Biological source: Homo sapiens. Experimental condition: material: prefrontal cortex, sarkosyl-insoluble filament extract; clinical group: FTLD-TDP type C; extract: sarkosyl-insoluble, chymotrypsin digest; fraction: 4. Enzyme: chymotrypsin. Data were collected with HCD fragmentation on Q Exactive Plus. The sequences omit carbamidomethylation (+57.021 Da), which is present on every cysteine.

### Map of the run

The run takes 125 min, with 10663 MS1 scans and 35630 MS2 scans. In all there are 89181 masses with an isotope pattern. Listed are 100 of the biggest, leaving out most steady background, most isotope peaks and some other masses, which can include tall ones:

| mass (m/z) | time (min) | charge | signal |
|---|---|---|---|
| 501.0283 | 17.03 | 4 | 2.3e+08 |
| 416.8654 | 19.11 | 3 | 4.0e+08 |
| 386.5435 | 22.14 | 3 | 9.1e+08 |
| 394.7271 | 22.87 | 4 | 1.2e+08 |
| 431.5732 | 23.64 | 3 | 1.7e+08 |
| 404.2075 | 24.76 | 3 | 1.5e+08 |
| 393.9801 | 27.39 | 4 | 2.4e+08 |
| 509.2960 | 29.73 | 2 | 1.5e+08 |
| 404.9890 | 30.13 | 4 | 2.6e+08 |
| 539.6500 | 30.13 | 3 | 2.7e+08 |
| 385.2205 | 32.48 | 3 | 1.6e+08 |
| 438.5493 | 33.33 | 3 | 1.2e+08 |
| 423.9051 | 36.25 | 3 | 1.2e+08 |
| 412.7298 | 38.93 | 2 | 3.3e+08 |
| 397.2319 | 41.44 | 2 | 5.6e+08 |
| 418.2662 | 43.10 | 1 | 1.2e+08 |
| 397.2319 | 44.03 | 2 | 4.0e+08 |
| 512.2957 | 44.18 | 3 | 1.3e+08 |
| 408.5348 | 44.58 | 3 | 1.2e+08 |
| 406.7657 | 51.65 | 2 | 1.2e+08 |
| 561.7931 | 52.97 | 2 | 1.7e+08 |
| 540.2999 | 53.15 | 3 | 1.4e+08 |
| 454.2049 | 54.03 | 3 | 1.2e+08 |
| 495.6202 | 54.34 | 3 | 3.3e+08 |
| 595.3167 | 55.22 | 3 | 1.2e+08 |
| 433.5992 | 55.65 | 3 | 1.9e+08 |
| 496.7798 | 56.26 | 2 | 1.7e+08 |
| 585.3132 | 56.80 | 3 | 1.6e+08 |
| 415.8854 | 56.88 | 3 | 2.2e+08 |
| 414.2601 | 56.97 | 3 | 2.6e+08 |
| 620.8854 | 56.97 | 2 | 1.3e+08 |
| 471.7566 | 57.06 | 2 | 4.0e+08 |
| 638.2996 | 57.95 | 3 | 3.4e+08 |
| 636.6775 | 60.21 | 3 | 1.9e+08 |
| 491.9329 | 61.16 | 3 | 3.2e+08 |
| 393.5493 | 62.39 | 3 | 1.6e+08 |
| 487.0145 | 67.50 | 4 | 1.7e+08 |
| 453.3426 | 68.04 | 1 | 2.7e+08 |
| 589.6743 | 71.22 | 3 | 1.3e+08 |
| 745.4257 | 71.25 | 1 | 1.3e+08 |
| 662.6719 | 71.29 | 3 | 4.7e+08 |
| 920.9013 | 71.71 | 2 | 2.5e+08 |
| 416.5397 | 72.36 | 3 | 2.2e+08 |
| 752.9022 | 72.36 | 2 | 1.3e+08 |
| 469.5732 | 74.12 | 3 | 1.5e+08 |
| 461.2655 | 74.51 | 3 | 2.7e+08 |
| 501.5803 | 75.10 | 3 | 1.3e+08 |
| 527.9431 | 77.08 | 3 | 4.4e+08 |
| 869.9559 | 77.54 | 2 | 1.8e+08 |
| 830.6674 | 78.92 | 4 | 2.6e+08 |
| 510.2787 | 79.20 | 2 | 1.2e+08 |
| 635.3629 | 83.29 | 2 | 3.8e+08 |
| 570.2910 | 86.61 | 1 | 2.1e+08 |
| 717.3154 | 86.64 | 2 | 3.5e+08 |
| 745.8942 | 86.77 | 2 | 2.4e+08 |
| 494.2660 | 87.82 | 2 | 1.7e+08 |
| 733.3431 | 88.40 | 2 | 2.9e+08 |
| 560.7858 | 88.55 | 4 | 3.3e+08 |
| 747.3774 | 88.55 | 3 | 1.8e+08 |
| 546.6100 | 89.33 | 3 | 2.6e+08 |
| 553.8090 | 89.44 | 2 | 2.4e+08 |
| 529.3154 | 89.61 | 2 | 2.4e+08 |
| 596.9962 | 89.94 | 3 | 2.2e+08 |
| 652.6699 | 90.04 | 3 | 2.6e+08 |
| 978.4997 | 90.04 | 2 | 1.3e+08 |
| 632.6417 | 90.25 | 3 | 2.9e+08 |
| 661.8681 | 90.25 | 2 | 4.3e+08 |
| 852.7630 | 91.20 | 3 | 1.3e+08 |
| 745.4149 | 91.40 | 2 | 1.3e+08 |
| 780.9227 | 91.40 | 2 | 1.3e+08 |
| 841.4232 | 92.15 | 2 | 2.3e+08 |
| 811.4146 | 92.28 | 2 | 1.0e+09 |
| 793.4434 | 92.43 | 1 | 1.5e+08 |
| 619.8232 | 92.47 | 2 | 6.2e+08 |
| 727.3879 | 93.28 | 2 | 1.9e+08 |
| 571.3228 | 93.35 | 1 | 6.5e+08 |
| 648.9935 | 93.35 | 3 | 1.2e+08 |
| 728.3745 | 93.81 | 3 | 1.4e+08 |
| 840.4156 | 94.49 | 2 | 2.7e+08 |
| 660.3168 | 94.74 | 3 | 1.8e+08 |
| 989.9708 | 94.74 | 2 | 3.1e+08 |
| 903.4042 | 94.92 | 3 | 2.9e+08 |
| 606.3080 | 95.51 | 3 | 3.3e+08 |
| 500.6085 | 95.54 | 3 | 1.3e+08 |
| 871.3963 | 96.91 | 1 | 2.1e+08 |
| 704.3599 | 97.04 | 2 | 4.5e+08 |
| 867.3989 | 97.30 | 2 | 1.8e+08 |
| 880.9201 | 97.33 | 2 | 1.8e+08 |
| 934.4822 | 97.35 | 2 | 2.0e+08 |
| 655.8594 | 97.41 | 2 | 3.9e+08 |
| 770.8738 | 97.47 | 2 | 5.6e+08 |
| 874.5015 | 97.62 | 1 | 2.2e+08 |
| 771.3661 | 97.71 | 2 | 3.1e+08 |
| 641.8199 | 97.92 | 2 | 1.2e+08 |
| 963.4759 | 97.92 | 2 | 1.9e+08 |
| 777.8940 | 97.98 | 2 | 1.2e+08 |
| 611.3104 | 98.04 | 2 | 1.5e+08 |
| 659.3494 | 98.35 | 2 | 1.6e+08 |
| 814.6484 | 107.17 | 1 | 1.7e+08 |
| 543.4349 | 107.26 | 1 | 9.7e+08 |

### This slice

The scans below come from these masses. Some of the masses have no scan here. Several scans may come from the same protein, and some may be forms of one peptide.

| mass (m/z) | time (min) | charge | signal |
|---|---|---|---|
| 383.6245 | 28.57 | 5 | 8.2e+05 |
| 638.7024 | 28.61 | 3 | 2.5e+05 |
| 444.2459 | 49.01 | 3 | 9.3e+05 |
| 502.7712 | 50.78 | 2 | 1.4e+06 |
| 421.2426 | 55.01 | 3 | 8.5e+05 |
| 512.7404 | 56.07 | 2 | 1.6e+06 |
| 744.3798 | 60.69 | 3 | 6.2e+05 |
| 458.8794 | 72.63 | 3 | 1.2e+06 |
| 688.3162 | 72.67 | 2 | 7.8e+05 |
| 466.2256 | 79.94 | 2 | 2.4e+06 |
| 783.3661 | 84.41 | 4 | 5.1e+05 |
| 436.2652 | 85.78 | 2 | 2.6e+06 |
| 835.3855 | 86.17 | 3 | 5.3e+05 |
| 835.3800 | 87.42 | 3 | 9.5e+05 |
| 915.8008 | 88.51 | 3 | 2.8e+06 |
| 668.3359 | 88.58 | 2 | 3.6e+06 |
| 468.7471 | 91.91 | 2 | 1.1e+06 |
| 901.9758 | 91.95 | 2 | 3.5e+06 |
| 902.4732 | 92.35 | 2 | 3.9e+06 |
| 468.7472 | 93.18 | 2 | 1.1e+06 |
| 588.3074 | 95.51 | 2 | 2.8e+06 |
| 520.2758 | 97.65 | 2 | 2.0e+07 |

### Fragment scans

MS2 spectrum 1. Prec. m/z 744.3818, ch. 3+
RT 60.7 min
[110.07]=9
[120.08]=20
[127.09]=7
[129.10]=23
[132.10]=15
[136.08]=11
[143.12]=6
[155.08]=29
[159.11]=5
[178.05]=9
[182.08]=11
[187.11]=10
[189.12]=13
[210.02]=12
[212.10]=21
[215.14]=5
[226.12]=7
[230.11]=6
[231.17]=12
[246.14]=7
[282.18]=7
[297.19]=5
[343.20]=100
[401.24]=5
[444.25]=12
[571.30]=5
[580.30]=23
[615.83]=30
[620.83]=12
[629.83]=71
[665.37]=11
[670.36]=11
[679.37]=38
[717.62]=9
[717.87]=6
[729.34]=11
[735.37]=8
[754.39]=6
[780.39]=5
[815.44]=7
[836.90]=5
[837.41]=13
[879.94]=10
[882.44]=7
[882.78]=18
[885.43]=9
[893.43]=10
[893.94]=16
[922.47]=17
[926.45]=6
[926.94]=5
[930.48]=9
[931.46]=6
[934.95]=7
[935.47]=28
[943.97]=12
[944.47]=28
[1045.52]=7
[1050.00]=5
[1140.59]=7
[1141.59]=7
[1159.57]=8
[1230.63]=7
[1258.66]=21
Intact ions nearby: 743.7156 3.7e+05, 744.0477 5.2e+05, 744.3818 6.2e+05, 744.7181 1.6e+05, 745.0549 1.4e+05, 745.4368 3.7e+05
Putative IDs:
1. VSITANKNTCPGDRSAITPGGL via the M+2 peak	35%
2. VSITANKN[+0.9840]TCPGDRSAITPGGL via the M+1 peak	30%
3. VSITAN[+0.9840]KNTCPGDRSAITPGGL via the M+1 peak	25%
The extra dalton could be deamidation or an isotope peak.
Peaks accounted for (top candidate):
- y4, 343.20
- b18-NH3++, 935.47
- b18++ M+1, 944.47
- int PGG, 212.10
- y1, 132.10
- b16++ M+1, 837.41
- y2, 189.12
- b18++, 943.97
- y5, 444.25
- b2, 187.11
- b3-H2O, 282.18
- y12 M+1, 1141.59
- y12, 1140.59
- y3, 246.14
- b16++, 836.90
- a2, 159.11
- b4, 401.24

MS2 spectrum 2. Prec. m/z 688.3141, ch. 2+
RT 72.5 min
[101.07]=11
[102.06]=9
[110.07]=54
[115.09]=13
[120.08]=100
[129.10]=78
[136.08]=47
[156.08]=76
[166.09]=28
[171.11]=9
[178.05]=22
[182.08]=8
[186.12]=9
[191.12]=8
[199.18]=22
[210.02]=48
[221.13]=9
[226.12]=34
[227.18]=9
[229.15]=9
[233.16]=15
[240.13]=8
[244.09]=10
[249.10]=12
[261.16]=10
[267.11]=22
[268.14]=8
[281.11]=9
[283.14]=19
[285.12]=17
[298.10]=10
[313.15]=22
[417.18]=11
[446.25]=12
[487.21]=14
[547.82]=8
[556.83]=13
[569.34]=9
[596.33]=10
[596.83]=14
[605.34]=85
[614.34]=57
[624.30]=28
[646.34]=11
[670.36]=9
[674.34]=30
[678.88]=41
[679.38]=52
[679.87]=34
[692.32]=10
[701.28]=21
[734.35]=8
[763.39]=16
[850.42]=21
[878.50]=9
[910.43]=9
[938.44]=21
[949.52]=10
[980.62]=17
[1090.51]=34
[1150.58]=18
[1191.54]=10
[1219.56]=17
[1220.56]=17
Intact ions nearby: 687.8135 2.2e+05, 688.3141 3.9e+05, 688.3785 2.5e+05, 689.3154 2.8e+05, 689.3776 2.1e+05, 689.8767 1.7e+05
Putative IDs:
1. ARAFPMPGFDEH via the M+1 peak	60%
Peaks accounted for:
- Imm-F, 120.08
- y1, 156.08
- Imm-H, 110.07
- b10, 1090.51
- b6, 674.34
- y2-H2O, 267.11
- y6, 701.28
- b11 M+1, 1220.56
- b11, 1219.56
- y2, 285.12
- b4, 446.25
- a6, 646.34
- int PGFD, 417.18
- Imm-E, 102.06

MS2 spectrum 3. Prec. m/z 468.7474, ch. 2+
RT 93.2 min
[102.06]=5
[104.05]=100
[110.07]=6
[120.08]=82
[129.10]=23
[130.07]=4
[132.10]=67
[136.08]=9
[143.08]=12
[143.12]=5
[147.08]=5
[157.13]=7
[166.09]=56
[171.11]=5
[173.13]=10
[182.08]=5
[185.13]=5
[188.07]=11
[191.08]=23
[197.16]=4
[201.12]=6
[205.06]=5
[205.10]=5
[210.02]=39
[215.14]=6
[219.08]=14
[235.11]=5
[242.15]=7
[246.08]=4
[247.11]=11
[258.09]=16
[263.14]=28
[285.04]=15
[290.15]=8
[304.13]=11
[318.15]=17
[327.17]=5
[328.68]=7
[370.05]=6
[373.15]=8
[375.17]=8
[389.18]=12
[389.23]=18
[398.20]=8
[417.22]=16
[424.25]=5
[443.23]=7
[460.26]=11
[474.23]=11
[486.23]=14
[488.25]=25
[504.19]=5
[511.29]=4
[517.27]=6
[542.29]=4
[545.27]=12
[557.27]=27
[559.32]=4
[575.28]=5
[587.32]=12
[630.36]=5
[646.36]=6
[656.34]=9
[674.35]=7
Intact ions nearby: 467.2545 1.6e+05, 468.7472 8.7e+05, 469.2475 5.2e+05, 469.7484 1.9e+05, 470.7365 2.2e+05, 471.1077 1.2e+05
Putative IDs:
1. VM[+15.9949]GIAVSML	99%
Peaks accounted for:
- Imm-M, 104.05
- y1, 132.10
- y2, 263.14
- b5, 488.25
- int M[+15.9949]GI, 318.15
- b4, 417.22
- b6, 587.32
- a5, 460.26
- b2, 247.11
- b3, 304.13
- b7-H2O, 656.34
- int GIA, 242.15
- b7, 674.35
- a7, 646.36
- b5-CH4SO, 424.25
- a6, 559.32

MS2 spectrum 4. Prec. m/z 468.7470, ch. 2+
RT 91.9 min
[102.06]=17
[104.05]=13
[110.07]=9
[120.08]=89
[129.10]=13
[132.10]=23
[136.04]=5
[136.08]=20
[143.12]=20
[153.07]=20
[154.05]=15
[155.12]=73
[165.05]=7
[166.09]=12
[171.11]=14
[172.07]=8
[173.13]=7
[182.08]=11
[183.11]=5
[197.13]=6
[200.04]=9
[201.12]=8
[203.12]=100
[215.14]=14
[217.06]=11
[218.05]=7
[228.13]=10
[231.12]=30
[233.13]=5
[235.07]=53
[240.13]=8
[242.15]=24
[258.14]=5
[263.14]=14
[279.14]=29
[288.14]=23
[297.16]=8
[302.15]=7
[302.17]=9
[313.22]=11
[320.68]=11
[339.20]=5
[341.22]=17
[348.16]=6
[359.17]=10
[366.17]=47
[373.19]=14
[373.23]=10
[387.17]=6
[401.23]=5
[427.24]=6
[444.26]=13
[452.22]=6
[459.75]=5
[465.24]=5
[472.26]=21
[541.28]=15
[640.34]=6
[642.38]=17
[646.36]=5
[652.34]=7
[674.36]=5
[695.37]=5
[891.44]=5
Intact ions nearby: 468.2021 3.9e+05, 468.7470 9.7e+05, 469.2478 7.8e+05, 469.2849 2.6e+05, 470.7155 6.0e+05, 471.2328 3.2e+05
Putative IDs:
1. VMGIAVSM[+15.9949]L	99%
Peaks accounted for:
- a2, 203.12
- y3, 366.17
- b2, 231.12
- y2, 279.14
- int GIA, 242.15
- y1, 132.10
- b3, 288.14
- b5, 472.26
- int GIAV, 341.22
- y7-CH4SO, 642.38
- y2-CH4SO, 215.14
- a5, 444.26
- Imm-M, 104.05
- y3-CH4SO, 302.17
- int AVS-H2O, 240.13
- y3-H2O, 348.16
- b7-H2O, 640.34
- int AVS, 258.14
- y4, 465.24
- b4, 401.23

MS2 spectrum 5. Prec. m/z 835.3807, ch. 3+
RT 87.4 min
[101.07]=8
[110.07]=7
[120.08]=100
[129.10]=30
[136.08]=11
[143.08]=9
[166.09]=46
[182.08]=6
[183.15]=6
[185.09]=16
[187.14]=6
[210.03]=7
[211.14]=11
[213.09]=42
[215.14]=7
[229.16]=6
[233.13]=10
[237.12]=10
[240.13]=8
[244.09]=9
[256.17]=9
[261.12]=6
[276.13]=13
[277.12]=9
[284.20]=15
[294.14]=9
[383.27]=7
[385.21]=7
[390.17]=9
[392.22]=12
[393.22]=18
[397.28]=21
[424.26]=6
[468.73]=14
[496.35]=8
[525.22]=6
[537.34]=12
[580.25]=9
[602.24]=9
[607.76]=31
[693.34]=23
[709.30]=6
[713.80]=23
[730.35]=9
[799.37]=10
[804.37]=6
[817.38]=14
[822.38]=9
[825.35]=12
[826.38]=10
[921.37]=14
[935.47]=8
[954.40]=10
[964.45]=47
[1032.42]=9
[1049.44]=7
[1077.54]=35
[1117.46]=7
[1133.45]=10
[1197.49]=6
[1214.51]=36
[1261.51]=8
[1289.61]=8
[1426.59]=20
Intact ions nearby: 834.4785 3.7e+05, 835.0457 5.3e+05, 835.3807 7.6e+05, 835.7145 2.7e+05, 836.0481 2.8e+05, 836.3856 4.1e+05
Putative IDs:
1. AALEKGCSFLPDPYQ[+0.9840]KQCDQF via the M+1 peak	85%
Peaks accounted for:
- Imm-F, 120.08
- b9, 964.45
- y1, 166.09
- int PD, 213.09
- y9, 1214.51
- b10, 1077.54
- y9++, 607.76
- y11++, 713.80
- y11, 1426.59
- int PD-CO, 185.09
- b8, 817.38
- y2-H2O, 276.13
- y6, 825.35
- Imm-Y, 136.08
- int LP, 211.14
- b8-H2O, 799.37
- y7, 954.40
- int PY-CO, 233.13
- b2, 143.08
- y2-NH3, 277.12
- y2, 294.14
- int DQ, 244.09
- b3, 256.17
- int PYQ[+0.9840], 390.17
- int PDPYQ[+0.9840], 602.24
- b7, 730.35
- Imm-Q, 101.07
- b12, 1289.61
- y8, 1117.46
- b4, 385.21
- int LP-CO, 183.15
- int PY, 261.12
- y9-NH3, 1197.49

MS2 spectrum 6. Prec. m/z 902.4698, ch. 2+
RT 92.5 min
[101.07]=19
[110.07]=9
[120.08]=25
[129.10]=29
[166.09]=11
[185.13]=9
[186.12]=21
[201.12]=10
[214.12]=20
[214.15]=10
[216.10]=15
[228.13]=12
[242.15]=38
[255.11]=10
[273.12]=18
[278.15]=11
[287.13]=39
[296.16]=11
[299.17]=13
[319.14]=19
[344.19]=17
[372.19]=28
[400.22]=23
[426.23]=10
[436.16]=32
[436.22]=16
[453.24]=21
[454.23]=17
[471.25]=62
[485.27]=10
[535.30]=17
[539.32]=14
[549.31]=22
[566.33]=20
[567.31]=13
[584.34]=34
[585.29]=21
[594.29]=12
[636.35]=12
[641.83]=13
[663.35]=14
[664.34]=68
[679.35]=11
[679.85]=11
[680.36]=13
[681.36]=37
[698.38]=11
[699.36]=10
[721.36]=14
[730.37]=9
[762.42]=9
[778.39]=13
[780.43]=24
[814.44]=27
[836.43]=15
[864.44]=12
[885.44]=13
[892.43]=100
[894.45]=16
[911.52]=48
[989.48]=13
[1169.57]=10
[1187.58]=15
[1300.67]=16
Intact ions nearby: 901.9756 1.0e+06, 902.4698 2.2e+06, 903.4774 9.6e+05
Putative IDs:
1. IQVGHEPMPPTLGTNVL via the M+1 peak	90%
Peaks accounted for:
- b8, 892.43
- b6, 664.34
- y9, 911.52
- b2, 242.15
- int GTNV, 372.19
- b11-H2O++, 585.29
- Imm-Q, 101.07
- int GTN, 273.12
- b5, 535.30
- b12, 1300.67
- b16++, 836.43
- b11, 1187.58
- b14-NH3++, 721.36
- int PPTLGT, 567.31
- b15-NH3++, 778.39
- b12-H2O++, 641.83
- b9, 989.48
- a8, 864.44
- a6, 636.35
- b11++, 594.29
- int PPT-H2O, 278.15
- b13++ M+1, 679.85
- b13++, 679.35
- int PPT, 296.16
- a2, 214.15
- b11-H2O, 1169.57
- y5-H2O, 485.27
- int GTN-H2O, 255.11
- Imm-H, 110.07

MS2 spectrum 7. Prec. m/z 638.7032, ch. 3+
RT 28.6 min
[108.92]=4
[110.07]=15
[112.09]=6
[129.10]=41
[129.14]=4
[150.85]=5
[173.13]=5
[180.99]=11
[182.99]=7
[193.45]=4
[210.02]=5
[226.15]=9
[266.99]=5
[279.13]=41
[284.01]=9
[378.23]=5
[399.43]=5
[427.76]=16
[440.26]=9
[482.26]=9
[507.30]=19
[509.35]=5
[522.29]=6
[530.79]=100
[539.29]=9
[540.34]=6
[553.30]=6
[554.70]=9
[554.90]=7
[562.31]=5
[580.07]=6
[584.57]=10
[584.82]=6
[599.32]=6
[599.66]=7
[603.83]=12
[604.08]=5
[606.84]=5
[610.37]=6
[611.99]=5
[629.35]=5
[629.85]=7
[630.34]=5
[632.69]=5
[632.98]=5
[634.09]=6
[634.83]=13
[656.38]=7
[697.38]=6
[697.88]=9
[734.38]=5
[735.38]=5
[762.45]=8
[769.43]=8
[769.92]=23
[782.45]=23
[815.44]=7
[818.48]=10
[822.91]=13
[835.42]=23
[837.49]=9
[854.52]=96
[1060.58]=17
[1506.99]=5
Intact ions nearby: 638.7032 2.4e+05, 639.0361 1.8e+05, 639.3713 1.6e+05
Putative IDs:
1. RKGVKAVDPKTGREIPY	90%
Peaks accounted for:
- y9++, 530.79
- b8, 854.52
- y2, 279.13
- y7, 835.42
- y9, 1060.58
- b8++, 427.76
- b15++, 818.48
- int PK, 226.15
- b8-NH3, 837.49
- y8++, 482.26
- y15++, 815.44
- b12-H2O++, 610.37
- Imm-R-NH3, 112.09
- b10++, 540.34
- precursor-H2O+++, 632.69
- y6, 734.38

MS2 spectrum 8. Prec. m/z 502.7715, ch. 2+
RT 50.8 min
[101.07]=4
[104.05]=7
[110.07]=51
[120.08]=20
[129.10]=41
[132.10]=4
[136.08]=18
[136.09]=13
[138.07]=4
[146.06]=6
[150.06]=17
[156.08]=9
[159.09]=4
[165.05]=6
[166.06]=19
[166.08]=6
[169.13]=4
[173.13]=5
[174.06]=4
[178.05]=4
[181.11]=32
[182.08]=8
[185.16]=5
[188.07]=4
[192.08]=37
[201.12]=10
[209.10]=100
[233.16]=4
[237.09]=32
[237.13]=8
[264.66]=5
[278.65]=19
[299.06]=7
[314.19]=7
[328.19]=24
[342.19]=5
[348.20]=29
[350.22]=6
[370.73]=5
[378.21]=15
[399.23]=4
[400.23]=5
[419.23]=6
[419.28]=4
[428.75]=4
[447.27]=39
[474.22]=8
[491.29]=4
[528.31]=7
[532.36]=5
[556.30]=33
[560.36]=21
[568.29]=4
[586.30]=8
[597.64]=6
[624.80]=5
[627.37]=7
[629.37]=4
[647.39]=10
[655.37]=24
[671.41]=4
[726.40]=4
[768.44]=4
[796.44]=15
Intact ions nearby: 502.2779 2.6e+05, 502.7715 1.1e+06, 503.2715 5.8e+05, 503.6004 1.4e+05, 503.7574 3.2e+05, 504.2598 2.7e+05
Putative IDs:
1. AHPLHVISM	99%
Peaks accounted for:
- b2, 209.10
- Imm-H, 110.07
- int PLHV, 447.27
- b5, 556.30
- y2, 237.09
- a2, 181.11
- int HPL, 348.20
- b6, 655.37
- b6++, 328.19
- int PLHVI, 560.36
- b5++, 278.65
- y1, 150.06
- y7, 796.44
- int IS, 201.12
- y5, 586.30
- int HV, 237.13
- a5, 528.31
- a6, 627.37
- Imm-M, 104.05
- int LHV, 350.22
- int IS-CO, 173.13
- b7, 768.44
- y5-H2O, 568.29

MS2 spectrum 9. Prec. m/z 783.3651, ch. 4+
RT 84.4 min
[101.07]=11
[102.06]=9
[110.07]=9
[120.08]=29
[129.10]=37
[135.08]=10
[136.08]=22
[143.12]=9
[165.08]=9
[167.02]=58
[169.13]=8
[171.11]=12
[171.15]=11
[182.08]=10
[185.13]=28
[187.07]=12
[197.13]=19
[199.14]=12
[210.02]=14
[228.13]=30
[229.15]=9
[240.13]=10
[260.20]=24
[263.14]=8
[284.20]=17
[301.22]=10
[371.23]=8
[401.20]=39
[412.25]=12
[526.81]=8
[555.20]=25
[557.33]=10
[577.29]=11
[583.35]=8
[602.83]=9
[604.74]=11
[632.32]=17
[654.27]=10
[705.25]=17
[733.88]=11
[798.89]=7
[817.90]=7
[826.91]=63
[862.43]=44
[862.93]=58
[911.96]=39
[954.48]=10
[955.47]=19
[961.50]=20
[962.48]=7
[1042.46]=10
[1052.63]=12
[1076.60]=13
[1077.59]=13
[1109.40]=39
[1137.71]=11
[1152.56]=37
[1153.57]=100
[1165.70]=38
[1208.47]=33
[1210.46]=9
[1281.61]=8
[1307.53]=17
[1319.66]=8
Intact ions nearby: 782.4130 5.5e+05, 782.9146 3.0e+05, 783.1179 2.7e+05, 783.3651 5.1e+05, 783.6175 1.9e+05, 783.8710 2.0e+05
Putative IDs: unknown

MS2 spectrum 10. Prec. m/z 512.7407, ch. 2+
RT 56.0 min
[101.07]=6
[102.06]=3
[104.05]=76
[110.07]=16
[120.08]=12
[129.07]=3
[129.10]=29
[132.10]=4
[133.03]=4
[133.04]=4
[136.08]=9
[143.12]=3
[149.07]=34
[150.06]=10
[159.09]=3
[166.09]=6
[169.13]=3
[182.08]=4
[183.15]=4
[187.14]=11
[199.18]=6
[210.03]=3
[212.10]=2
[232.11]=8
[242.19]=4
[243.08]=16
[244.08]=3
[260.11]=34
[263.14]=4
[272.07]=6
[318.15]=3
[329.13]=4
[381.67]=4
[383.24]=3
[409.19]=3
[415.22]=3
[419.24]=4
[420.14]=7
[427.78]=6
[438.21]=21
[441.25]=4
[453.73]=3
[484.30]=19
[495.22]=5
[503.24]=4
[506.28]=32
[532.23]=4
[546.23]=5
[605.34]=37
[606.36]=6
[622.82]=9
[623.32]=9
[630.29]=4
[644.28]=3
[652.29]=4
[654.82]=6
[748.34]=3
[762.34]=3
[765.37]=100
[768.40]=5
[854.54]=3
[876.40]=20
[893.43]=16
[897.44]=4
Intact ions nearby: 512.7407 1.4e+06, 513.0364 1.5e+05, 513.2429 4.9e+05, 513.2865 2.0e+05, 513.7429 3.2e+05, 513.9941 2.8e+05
Putative IDs:
1. MQCVSRML	99%
Peaks accounted for:
- y6, 765.37
- Imm-M, 104.05
- y5, 605.34
- b2, 260.11
- y4, 506.28
- y7-H2O++, 438.21
- y7-NH3, 876.40
- b2-NH3, 243.08
- y7, 893.43
- a2, 232.11
- b3, 420.14
- Imm-Q, 101.07
- Imm-C(cam), 133.04
- b6++, 381.67
- y3, 419.24
- int CVSR, 503.24
- y1, 132.10
- y2, 263.14
- b6, 762.34
- y6-NH3, 748.34

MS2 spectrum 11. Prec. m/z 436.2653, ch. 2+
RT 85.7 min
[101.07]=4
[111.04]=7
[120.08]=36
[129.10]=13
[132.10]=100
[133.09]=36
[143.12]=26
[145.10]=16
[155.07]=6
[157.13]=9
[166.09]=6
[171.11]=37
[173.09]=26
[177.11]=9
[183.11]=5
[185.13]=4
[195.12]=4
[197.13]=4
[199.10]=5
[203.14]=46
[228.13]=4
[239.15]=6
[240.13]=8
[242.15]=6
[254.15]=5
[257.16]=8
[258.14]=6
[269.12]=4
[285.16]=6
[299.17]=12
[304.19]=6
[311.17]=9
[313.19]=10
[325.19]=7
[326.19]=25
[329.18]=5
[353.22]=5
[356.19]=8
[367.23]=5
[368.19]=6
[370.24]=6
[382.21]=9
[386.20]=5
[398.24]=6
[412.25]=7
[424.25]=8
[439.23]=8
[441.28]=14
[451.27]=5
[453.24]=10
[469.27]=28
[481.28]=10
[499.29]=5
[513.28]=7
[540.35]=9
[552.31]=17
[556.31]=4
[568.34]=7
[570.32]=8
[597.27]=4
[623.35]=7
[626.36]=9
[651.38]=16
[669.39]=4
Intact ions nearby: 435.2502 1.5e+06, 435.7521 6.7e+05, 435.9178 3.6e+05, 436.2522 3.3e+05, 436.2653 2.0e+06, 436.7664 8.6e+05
Putative IDs:
1. VALGAGVTAL	95%
Peaks accounted for:
- y1, 132.10
- y2, 203.14
- b2, 171.11
- b6, 469.27
- a2, 143.12
- b8-H2O, 651.38
- a6, 441.28
- int LGAG, 299.17
- int ALGA, 313.19
- a7, 540.35
- int GVT-H2O, 240.13
- y7-H2O, 570.32
- b7, 568.34
- b5, 412.25
- int ALG, 242.15
- int GAGV, 285.16
- y3, 304.19
- int GVT, 258.14
- b6-H2O, 451.27
- int AGVT, 329.18
- int AGV, 228.13
- y2-H2O, 185.13
- b8, 669.39

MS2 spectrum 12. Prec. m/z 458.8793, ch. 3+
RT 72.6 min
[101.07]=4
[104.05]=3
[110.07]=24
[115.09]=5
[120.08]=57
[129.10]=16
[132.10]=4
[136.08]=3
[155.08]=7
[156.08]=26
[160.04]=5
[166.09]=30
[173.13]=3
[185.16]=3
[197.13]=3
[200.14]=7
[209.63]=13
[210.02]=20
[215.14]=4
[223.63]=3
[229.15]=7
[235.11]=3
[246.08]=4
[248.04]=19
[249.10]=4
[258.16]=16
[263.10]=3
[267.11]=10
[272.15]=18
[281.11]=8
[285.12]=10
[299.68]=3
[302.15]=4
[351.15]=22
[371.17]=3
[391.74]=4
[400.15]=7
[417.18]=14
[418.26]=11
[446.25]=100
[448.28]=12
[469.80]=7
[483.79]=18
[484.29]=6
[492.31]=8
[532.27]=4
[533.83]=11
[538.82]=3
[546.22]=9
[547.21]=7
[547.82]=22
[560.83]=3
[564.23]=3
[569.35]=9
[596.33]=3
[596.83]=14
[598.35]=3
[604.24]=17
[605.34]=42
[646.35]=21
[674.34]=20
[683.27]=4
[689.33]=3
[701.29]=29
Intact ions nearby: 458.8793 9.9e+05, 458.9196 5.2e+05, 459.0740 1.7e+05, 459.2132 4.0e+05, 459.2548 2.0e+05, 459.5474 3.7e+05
Putative IDs:
1. ARAFPMPGFDEH	99%
Peaks accounted for:
- b4, 446.25
- Imm-F, 120.08
- y6, 701.29
- y1, 156.08
- Imm-H, 110.07
- y6++, 351.15
- a6, 646.35
- b6, 674.34
- b5++, 272.15
- y5, 604.24
- int PGFD, 417.18
- a4, 418.26
- y2-H2O, 267.11
- y2, 285.12
- int PGFDE, 546.22
- y4, 547.21
- int PG, 155.08
- y3, 400.15
- y6-H2O, 683.27
- int PGF, 302.15
- b4++, 223.63
- int FD, 263.10
- int FD-CO, 235.11
- Imm-M, 104.05

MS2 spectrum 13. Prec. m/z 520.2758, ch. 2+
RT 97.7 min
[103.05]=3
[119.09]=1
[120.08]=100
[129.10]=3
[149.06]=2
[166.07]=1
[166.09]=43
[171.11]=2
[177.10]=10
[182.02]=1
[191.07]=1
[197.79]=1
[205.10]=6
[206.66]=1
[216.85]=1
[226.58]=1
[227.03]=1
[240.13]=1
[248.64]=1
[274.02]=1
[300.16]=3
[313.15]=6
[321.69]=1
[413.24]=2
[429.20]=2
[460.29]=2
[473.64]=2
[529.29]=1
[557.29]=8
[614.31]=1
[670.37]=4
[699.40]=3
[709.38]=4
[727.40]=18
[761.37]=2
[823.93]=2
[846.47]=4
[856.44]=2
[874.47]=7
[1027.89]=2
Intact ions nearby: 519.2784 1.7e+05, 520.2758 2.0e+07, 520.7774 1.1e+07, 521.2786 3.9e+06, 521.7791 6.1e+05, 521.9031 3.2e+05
Putative IDs:
1. KEEGLLGFF	85%
Peaks accounted for:
- Imm-F, 120.08
- y1, 166.09
- b7, 727.40
- int GF-CO, 177.10
- b5, 557.29
- b8, 874.47
- y2, 313.15
- int GF, 205.10
- a8, 846.47
- b6, 670.37
- b7-H2O, 709.38
- a7, 699.40
- int EGL, 300.16
- int EGLL, 413.24
- int EEGL, 429.20
- int GL, 171.11
- b2-H2O, 240.13

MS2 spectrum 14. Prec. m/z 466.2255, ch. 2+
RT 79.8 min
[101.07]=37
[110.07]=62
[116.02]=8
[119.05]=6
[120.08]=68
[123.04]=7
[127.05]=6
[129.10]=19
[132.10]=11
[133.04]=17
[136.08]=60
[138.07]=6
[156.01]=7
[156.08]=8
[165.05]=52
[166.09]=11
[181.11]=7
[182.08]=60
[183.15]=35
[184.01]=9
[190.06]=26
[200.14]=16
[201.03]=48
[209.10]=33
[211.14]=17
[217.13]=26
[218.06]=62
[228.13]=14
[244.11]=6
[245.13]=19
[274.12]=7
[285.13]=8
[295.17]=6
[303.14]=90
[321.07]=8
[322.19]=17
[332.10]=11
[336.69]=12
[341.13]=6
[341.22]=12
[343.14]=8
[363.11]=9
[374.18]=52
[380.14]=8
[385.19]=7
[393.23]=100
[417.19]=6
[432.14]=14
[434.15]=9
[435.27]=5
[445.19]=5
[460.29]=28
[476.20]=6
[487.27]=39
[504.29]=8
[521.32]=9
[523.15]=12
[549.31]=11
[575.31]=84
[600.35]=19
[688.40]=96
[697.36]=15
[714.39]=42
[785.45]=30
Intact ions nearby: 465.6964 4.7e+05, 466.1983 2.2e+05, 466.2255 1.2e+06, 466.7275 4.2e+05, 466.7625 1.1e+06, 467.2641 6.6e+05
Putative IDs:
1. GCNLLAHF	99%
Peaks accounted for:
- y2, 303.14
- Imm-F, 120.08
- Imm-H, 110.07
- b2, 218.06
- y3, 374.18
- y6, 714.39
- y4, 487.27
- a2, 190.06
- y5, 600.35
- int LAH, 322.19
- Imm-C(cam), 133.04
- y6-NH3, 697.36
- int NLL, 341.22
- b3, 332.10
- y1, 166.09
- y2-H2O, 285.13
- a4, 417.19
- int LLAH, 435.27
- b4, 445.19
Probable co-eluting peptide: FPLDTARL [z=2] - y1 132.10, b2 245.13, y4 460.29, y5 575.31, y6 688.40, y7 785.45

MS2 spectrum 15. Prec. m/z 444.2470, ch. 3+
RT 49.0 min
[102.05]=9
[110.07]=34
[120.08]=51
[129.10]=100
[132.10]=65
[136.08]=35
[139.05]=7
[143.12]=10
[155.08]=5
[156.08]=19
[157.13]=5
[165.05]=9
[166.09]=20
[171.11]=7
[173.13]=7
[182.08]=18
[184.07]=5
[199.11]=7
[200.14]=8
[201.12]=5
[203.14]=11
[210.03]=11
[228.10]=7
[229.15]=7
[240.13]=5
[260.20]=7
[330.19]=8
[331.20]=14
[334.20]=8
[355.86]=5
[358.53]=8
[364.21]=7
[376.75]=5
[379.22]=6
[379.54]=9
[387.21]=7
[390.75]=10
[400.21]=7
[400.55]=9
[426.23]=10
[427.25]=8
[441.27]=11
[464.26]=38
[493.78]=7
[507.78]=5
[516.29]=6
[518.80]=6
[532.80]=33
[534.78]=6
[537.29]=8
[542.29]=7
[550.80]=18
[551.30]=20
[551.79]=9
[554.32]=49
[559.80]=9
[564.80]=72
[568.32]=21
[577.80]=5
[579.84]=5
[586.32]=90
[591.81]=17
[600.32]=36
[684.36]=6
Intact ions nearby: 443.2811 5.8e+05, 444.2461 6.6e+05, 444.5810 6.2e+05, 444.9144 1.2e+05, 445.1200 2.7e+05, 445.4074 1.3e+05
Putative IDs:
1. RGLSPRLM[+15.9949]SNAL	99%
Peaks accounted for:
- b10++, 564.80
- y1, 132.10
- b8++, 464.26
- b11++, 600.32
- b11-NH3++, 591.81
- y2, 203.14
- b7++, 390.75
- b6++, 334.20
- b9++, 507.78

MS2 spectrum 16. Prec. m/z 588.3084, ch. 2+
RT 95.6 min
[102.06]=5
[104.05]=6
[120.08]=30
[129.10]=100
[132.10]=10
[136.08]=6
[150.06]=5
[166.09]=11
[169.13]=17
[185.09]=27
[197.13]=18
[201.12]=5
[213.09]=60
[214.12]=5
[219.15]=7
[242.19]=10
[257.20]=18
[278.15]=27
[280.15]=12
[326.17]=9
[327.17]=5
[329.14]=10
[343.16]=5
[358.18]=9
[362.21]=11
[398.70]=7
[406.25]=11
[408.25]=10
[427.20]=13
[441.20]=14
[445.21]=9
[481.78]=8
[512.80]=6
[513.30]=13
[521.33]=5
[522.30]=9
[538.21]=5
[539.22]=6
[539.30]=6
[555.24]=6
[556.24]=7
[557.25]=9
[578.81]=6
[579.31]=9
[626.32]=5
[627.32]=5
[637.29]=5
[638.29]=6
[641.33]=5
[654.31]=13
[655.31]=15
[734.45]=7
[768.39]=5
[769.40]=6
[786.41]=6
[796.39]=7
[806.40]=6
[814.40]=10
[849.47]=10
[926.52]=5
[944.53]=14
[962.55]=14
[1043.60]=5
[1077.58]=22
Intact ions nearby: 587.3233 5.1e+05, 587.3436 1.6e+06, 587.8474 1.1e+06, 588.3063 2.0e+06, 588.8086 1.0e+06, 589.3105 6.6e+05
Putative IDs:
1. QAGLPPYSPVF	90%
Peaks accounted for:
- Imm-F, 120.08
- y1, 166.09
- y3, 362.21
- b8, 814.40
- precursor-H2O++, 579.31
- b8-H2O, 796.39
- Imm-Y, 136.08
- y7, 806.40
- a8, 786.41

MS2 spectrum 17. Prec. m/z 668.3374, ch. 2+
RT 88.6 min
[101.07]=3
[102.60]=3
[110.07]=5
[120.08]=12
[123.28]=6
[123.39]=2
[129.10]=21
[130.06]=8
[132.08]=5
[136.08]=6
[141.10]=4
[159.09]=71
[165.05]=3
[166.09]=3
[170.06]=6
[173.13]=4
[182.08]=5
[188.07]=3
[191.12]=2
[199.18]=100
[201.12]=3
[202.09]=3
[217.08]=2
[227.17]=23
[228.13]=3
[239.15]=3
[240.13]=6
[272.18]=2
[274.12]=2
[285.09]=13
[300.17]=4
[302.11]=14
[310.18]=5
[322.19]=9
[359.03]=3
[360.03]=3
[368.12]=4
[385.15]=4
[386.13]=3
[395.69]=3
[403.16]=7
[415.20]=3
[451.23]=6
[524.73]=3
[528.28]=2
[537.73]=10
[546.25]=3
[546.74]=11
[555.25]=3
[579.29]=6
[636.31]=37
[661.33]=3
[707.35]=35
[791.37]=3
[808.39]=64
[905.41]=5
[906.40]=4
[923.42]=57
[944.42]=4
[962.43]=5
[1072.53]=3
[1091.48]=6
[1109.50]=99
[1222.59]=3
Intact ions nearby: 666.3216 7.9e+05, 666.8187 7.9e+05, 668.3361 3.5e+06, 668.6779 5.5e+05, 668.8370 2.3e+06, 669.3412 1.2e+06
Putative IDs:
1. LIWDTAGQERF	99%
Peaks accounted for:
- a2, 199.18
- y9, 1109.50
- Imm-W, 159.09
- y7, 808.39
- y8, 923.42
- y5, 636.31
- y6, 707.35
- b2, 227.17
- int WD, 302.11
- Imm-F, 120.08
- y9-NH3++, 546.74
- y2, 322.19
- int WDT, 403.16
- y9-H2O, 1091.48
- y3, 451.23
- y4, 579.29
- y8-H2O, 905.41
- int WDT-H2O, 385.15
- y8-NH3, 906.40
- int IW, 300.17
- y9++, 555.25
- y9-H2O++, 546.25
- y10, 1222.59
- int IWD, 415.20
- y7-NH3, 791.37
- y1, 166.09
- y7-H2O++, 395.69
- Imm-Q, 101.07
- b4, 528.28
- int DT, 217.08
- int WD-CO, 274.12
- int IW-CO, 272.18

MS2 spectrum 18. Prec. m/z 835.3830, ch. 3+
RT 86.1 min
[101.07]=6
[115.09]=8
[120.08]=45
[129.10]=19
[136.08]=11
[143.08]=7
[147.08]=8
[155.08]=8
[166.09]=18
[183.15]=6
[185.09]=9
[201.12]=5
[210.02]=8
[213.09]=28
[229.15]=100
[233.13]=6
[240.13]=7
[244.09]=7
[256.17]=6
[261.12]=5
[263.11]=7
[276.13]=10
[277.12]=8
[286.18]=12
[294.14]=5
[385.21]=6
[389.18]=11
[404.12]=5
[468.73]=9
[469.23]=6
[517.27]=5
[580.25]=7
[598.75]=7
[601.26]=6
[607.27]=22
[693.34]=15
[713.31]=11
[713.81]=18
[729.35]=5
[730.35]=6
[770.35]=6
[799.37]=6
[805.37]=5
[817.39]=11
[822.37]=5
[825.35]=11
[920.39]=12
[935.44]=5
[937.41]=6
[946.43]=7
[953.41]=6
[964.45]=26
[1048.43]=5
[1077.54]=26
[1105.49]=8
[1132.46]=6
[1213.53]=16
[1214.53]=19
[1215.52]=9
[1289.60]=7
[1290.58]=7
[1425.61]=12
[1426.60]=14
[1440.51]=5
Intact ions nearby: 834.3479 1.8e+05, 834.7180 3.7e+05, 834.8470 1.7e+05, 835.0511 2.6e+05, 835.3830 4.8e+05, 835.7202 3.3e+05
Putative IDs:
1. AALEKGCSFLPDPYQKQCDQF via the M+2 peak	99%
Peaks accounted for:
- Imm-F, 120.08
- b10, 1077.54
- b9, 964.45
- y9++, 607.27
- y9 M+1, 1214.53
- y11++ M+1, 713.81
- y1, 166.09
- y9, 1213.53
- y11, 1425.61
- y11++, 713.31
- int PYQ, 389.18
- b8, 817.39
- Imm-Y, 136.08
- y6, 825.35
- y2-H2O, 276.13
- y2-NH3, 277.12
- a2, 115.09
- b2, 143.08
- y9-NH3++, 598.75
- b12, 1289.60
- Imm-Q, 101.07
- b4, 385.21
- y7, 953.41
- int PDPYQ, 601.26
- b7, 730.35
- b3, 256.17
- b8-H2O, 799.37
- int PYQKQC, 805.37
- int QCD, 404.12
- int PDPYQK, 729.35
- y2, 294.14

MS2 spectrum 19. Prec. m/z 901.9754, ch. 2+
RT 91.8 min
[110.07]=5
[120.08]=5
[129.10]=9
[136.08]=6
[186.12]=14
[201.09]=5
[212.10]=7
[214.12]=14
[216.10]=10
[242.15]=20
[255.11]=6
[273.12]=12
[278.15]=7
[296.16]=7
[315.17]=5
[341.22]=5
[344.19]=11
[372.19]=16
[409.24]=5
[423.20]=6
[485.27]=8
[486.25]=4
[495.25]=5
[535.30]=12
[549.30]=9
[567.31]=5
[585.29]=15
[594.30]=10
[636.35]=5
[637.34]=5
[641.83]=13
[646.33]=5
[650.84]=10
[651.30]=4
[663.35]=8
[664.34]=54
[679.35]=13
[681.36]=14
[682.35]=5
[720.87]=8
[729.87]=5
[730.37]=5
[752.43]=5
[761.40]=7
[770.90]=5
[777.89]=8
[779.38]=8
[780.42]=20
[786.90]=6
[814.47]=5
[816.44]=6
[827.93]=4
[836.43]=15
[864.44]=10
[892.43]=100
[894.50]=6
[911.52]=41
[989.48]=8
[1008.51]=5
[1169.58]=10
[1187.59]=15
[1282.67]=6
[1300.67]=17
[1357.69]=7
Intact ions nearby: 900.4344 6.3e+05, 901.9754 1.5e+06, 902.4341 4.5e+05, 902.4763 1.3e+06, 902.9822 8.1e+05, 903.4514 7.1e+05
Putative IDs:
1. IQVGHEPMPPTLGTNVL	99%
Peaks accounted for:
- b8, 892.43
- b6, 664.34
- y9, 911.52
- b2, 242.15
- b12, 1300.67
- int GTNV, 372.19
- b11-H2O++, 585.29
- b16++, 836.43
- b11, 1187.59
- int NV-CO, 186.12
- int NV, 214.12
- b12-H2O++, 641.83
- b13++, 679.35
- int GTN, 273.12
- b5, 535.30
- b11++, 594.30
- b11-H2O, 1169.58
- a8, 864.44
- b12++, 650.84
- int TN, 216.10
- b15-H2O++, 777.89
- b14-H2O++, 720.87
- y5-H2O, 485.27
- b9, 989.48
- int PPT, 296.16
- int PPT-H2O, 278.15
- b13, 1357.69
- b7, 761.40
- int GTN-H2O, 255.11
- b12-H2O, 1282.67
- y9-NH3, 894.50
- b15++, 786.90
- int VGHE, 423.20
- Imm-H, 110.07
- b9++, 495.25
- int PPTLGT, 567.31
- int TNV, 315.17
- a6, 636.35
- b6-H2O, 646.33
- int PPTL, 409.24
- int PMPPTL, 637.34
- b14++, 729.87
- y8, 814.47
- b3, 341.22
- y5-NH3, 486.25

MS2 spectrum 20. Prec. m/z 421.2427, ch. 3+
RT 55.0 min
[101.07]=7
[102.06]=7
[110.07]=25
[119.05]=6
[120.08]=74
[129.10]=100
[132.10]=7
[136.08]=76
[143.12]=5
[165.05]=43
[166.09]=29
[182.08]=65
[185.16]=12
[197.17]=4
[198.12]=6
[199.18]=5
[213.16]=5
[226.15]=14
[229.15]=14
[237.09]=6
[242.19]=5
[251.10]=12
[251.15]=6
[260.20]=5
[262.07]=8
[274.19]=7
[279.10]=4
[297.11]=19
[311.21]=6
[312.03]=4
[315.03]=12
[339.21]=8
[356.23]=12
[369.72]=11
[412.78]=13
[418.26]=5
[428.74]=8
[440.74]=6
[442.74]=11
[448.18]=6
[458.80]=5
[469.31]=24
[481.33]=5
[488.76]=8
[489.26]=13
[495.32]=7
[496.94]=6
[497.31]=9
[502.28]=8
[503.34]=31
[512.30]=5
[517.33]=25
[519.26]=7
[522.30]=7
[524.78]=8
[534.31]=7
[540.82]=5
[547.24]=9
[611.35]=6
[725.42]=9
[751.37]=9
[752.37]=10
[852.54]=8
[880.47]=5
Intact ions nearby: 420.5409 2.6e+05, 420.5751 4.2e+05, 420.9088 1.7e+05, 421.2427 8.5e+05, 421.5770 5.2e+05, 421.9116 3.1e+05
Putative IDs:
1. KLNPKTGLIDY	99%
Peaks accounted for:
- Imm-Y, 136.08
- y1, 182.08
- y2, 297.11
- b3, 356.23
- int PKTGL, 497.31
- b8, 852.54
- b3-NH3, 339.21
- b2, 242.19
- b8-NH3++, 418.26
- b10++, 540.82
- y2-H2O, 279.10

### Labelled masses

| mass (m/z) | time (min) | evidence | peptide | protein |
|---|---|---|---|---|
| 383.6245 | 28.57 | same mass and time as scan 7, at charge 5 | RKGVKAVDPKTGREIPY | SHMT2 |
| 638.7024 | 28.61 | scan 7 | RKGVKAVDPKTGREIPY | SHMT2 |
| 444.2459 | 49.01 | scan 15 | RGLSPRLM[+15.9949]SNAL | MTCH1 |
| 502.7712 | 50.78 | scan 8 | AHPLHVISM | MTCH1 |
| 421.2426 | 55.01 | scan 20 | KLNPKTGLIDY | SHMT2 |
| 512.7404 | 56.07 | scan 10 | MQCVSRML | MTCH1 |
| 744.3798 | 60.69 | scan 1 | VSITANKNTCPGDRSAITPGGL via the M+2 peak (uncertain) | SHMT2 |
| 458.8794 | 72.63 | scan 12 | ARAFPMPGFDEH | SHMT2 |
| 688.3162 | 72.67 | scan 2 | ARAFPMPGFDEH via the M+1 peak (uncertain) | SHMT2, if the peptide is right |
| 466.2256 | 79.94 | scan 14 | GCNLLAHF | MTCH1 |
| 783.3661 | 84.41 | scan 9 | unknown | - |
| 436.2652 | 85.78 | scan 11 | VALGAGVTAL | MTCH1 |
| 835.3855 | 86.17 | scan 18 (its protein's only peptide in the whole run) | AALEKGCSFLPDPYQKQCDQF via the M+2 peak | PSAP (rests on one peptide) |
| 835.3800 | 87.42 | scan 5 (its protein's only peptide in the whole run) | AALEKGCSFLPDPYQ[+0.9840]KQCDQF via the M+1 peak | PSAP (rests on one peptide) |
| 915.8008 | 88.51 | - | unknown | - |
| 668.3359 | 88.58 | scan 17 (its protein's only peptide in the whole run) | LIWDTAGQERF | RAB31 (or a close relative) (rests on one peptide) |
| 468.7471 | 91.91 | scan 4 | VMGIAVSM[+15.9949]L | MTCH1 |
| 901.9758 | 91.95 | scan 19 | IQVGHEPMPPTLGTNVL | MTCH1 |
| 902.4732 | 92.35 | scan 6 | IQVGHEPMPPTLGTNVL via the M+1 peak | MTCH1 |
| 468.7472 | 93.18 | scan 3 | VM[+15.9949]GIAVSML | MTCH1 |
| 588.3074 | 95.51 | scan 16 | QAGLPPYSPVF | MTCH1 |
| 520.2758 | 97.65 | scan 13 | KEEGLLGFF | MTCH1 |

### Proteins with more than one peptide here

- Scans 1, 7, 12 and 20: 4 peptides of Serine hydroxymethyltransferase, mitochondrial (SHMT2, P34897). These scans cover residues 196-206, 293-309, 403-424 and 493-504 of its 504 residues. Scan 2 may belong here too.
- Scans 3, 4, 6, 8, 10, 11, 13, 14, 15, 16 and 19: 9 peptides of Mitochondrial carrier homolog 1 (MTCH1, Q9NZJ7). These scans cover residues 86-95, 106-122, 150-161, 204-220, 245-253, 269-276, 316-324 and 343-353 of its 389 residues.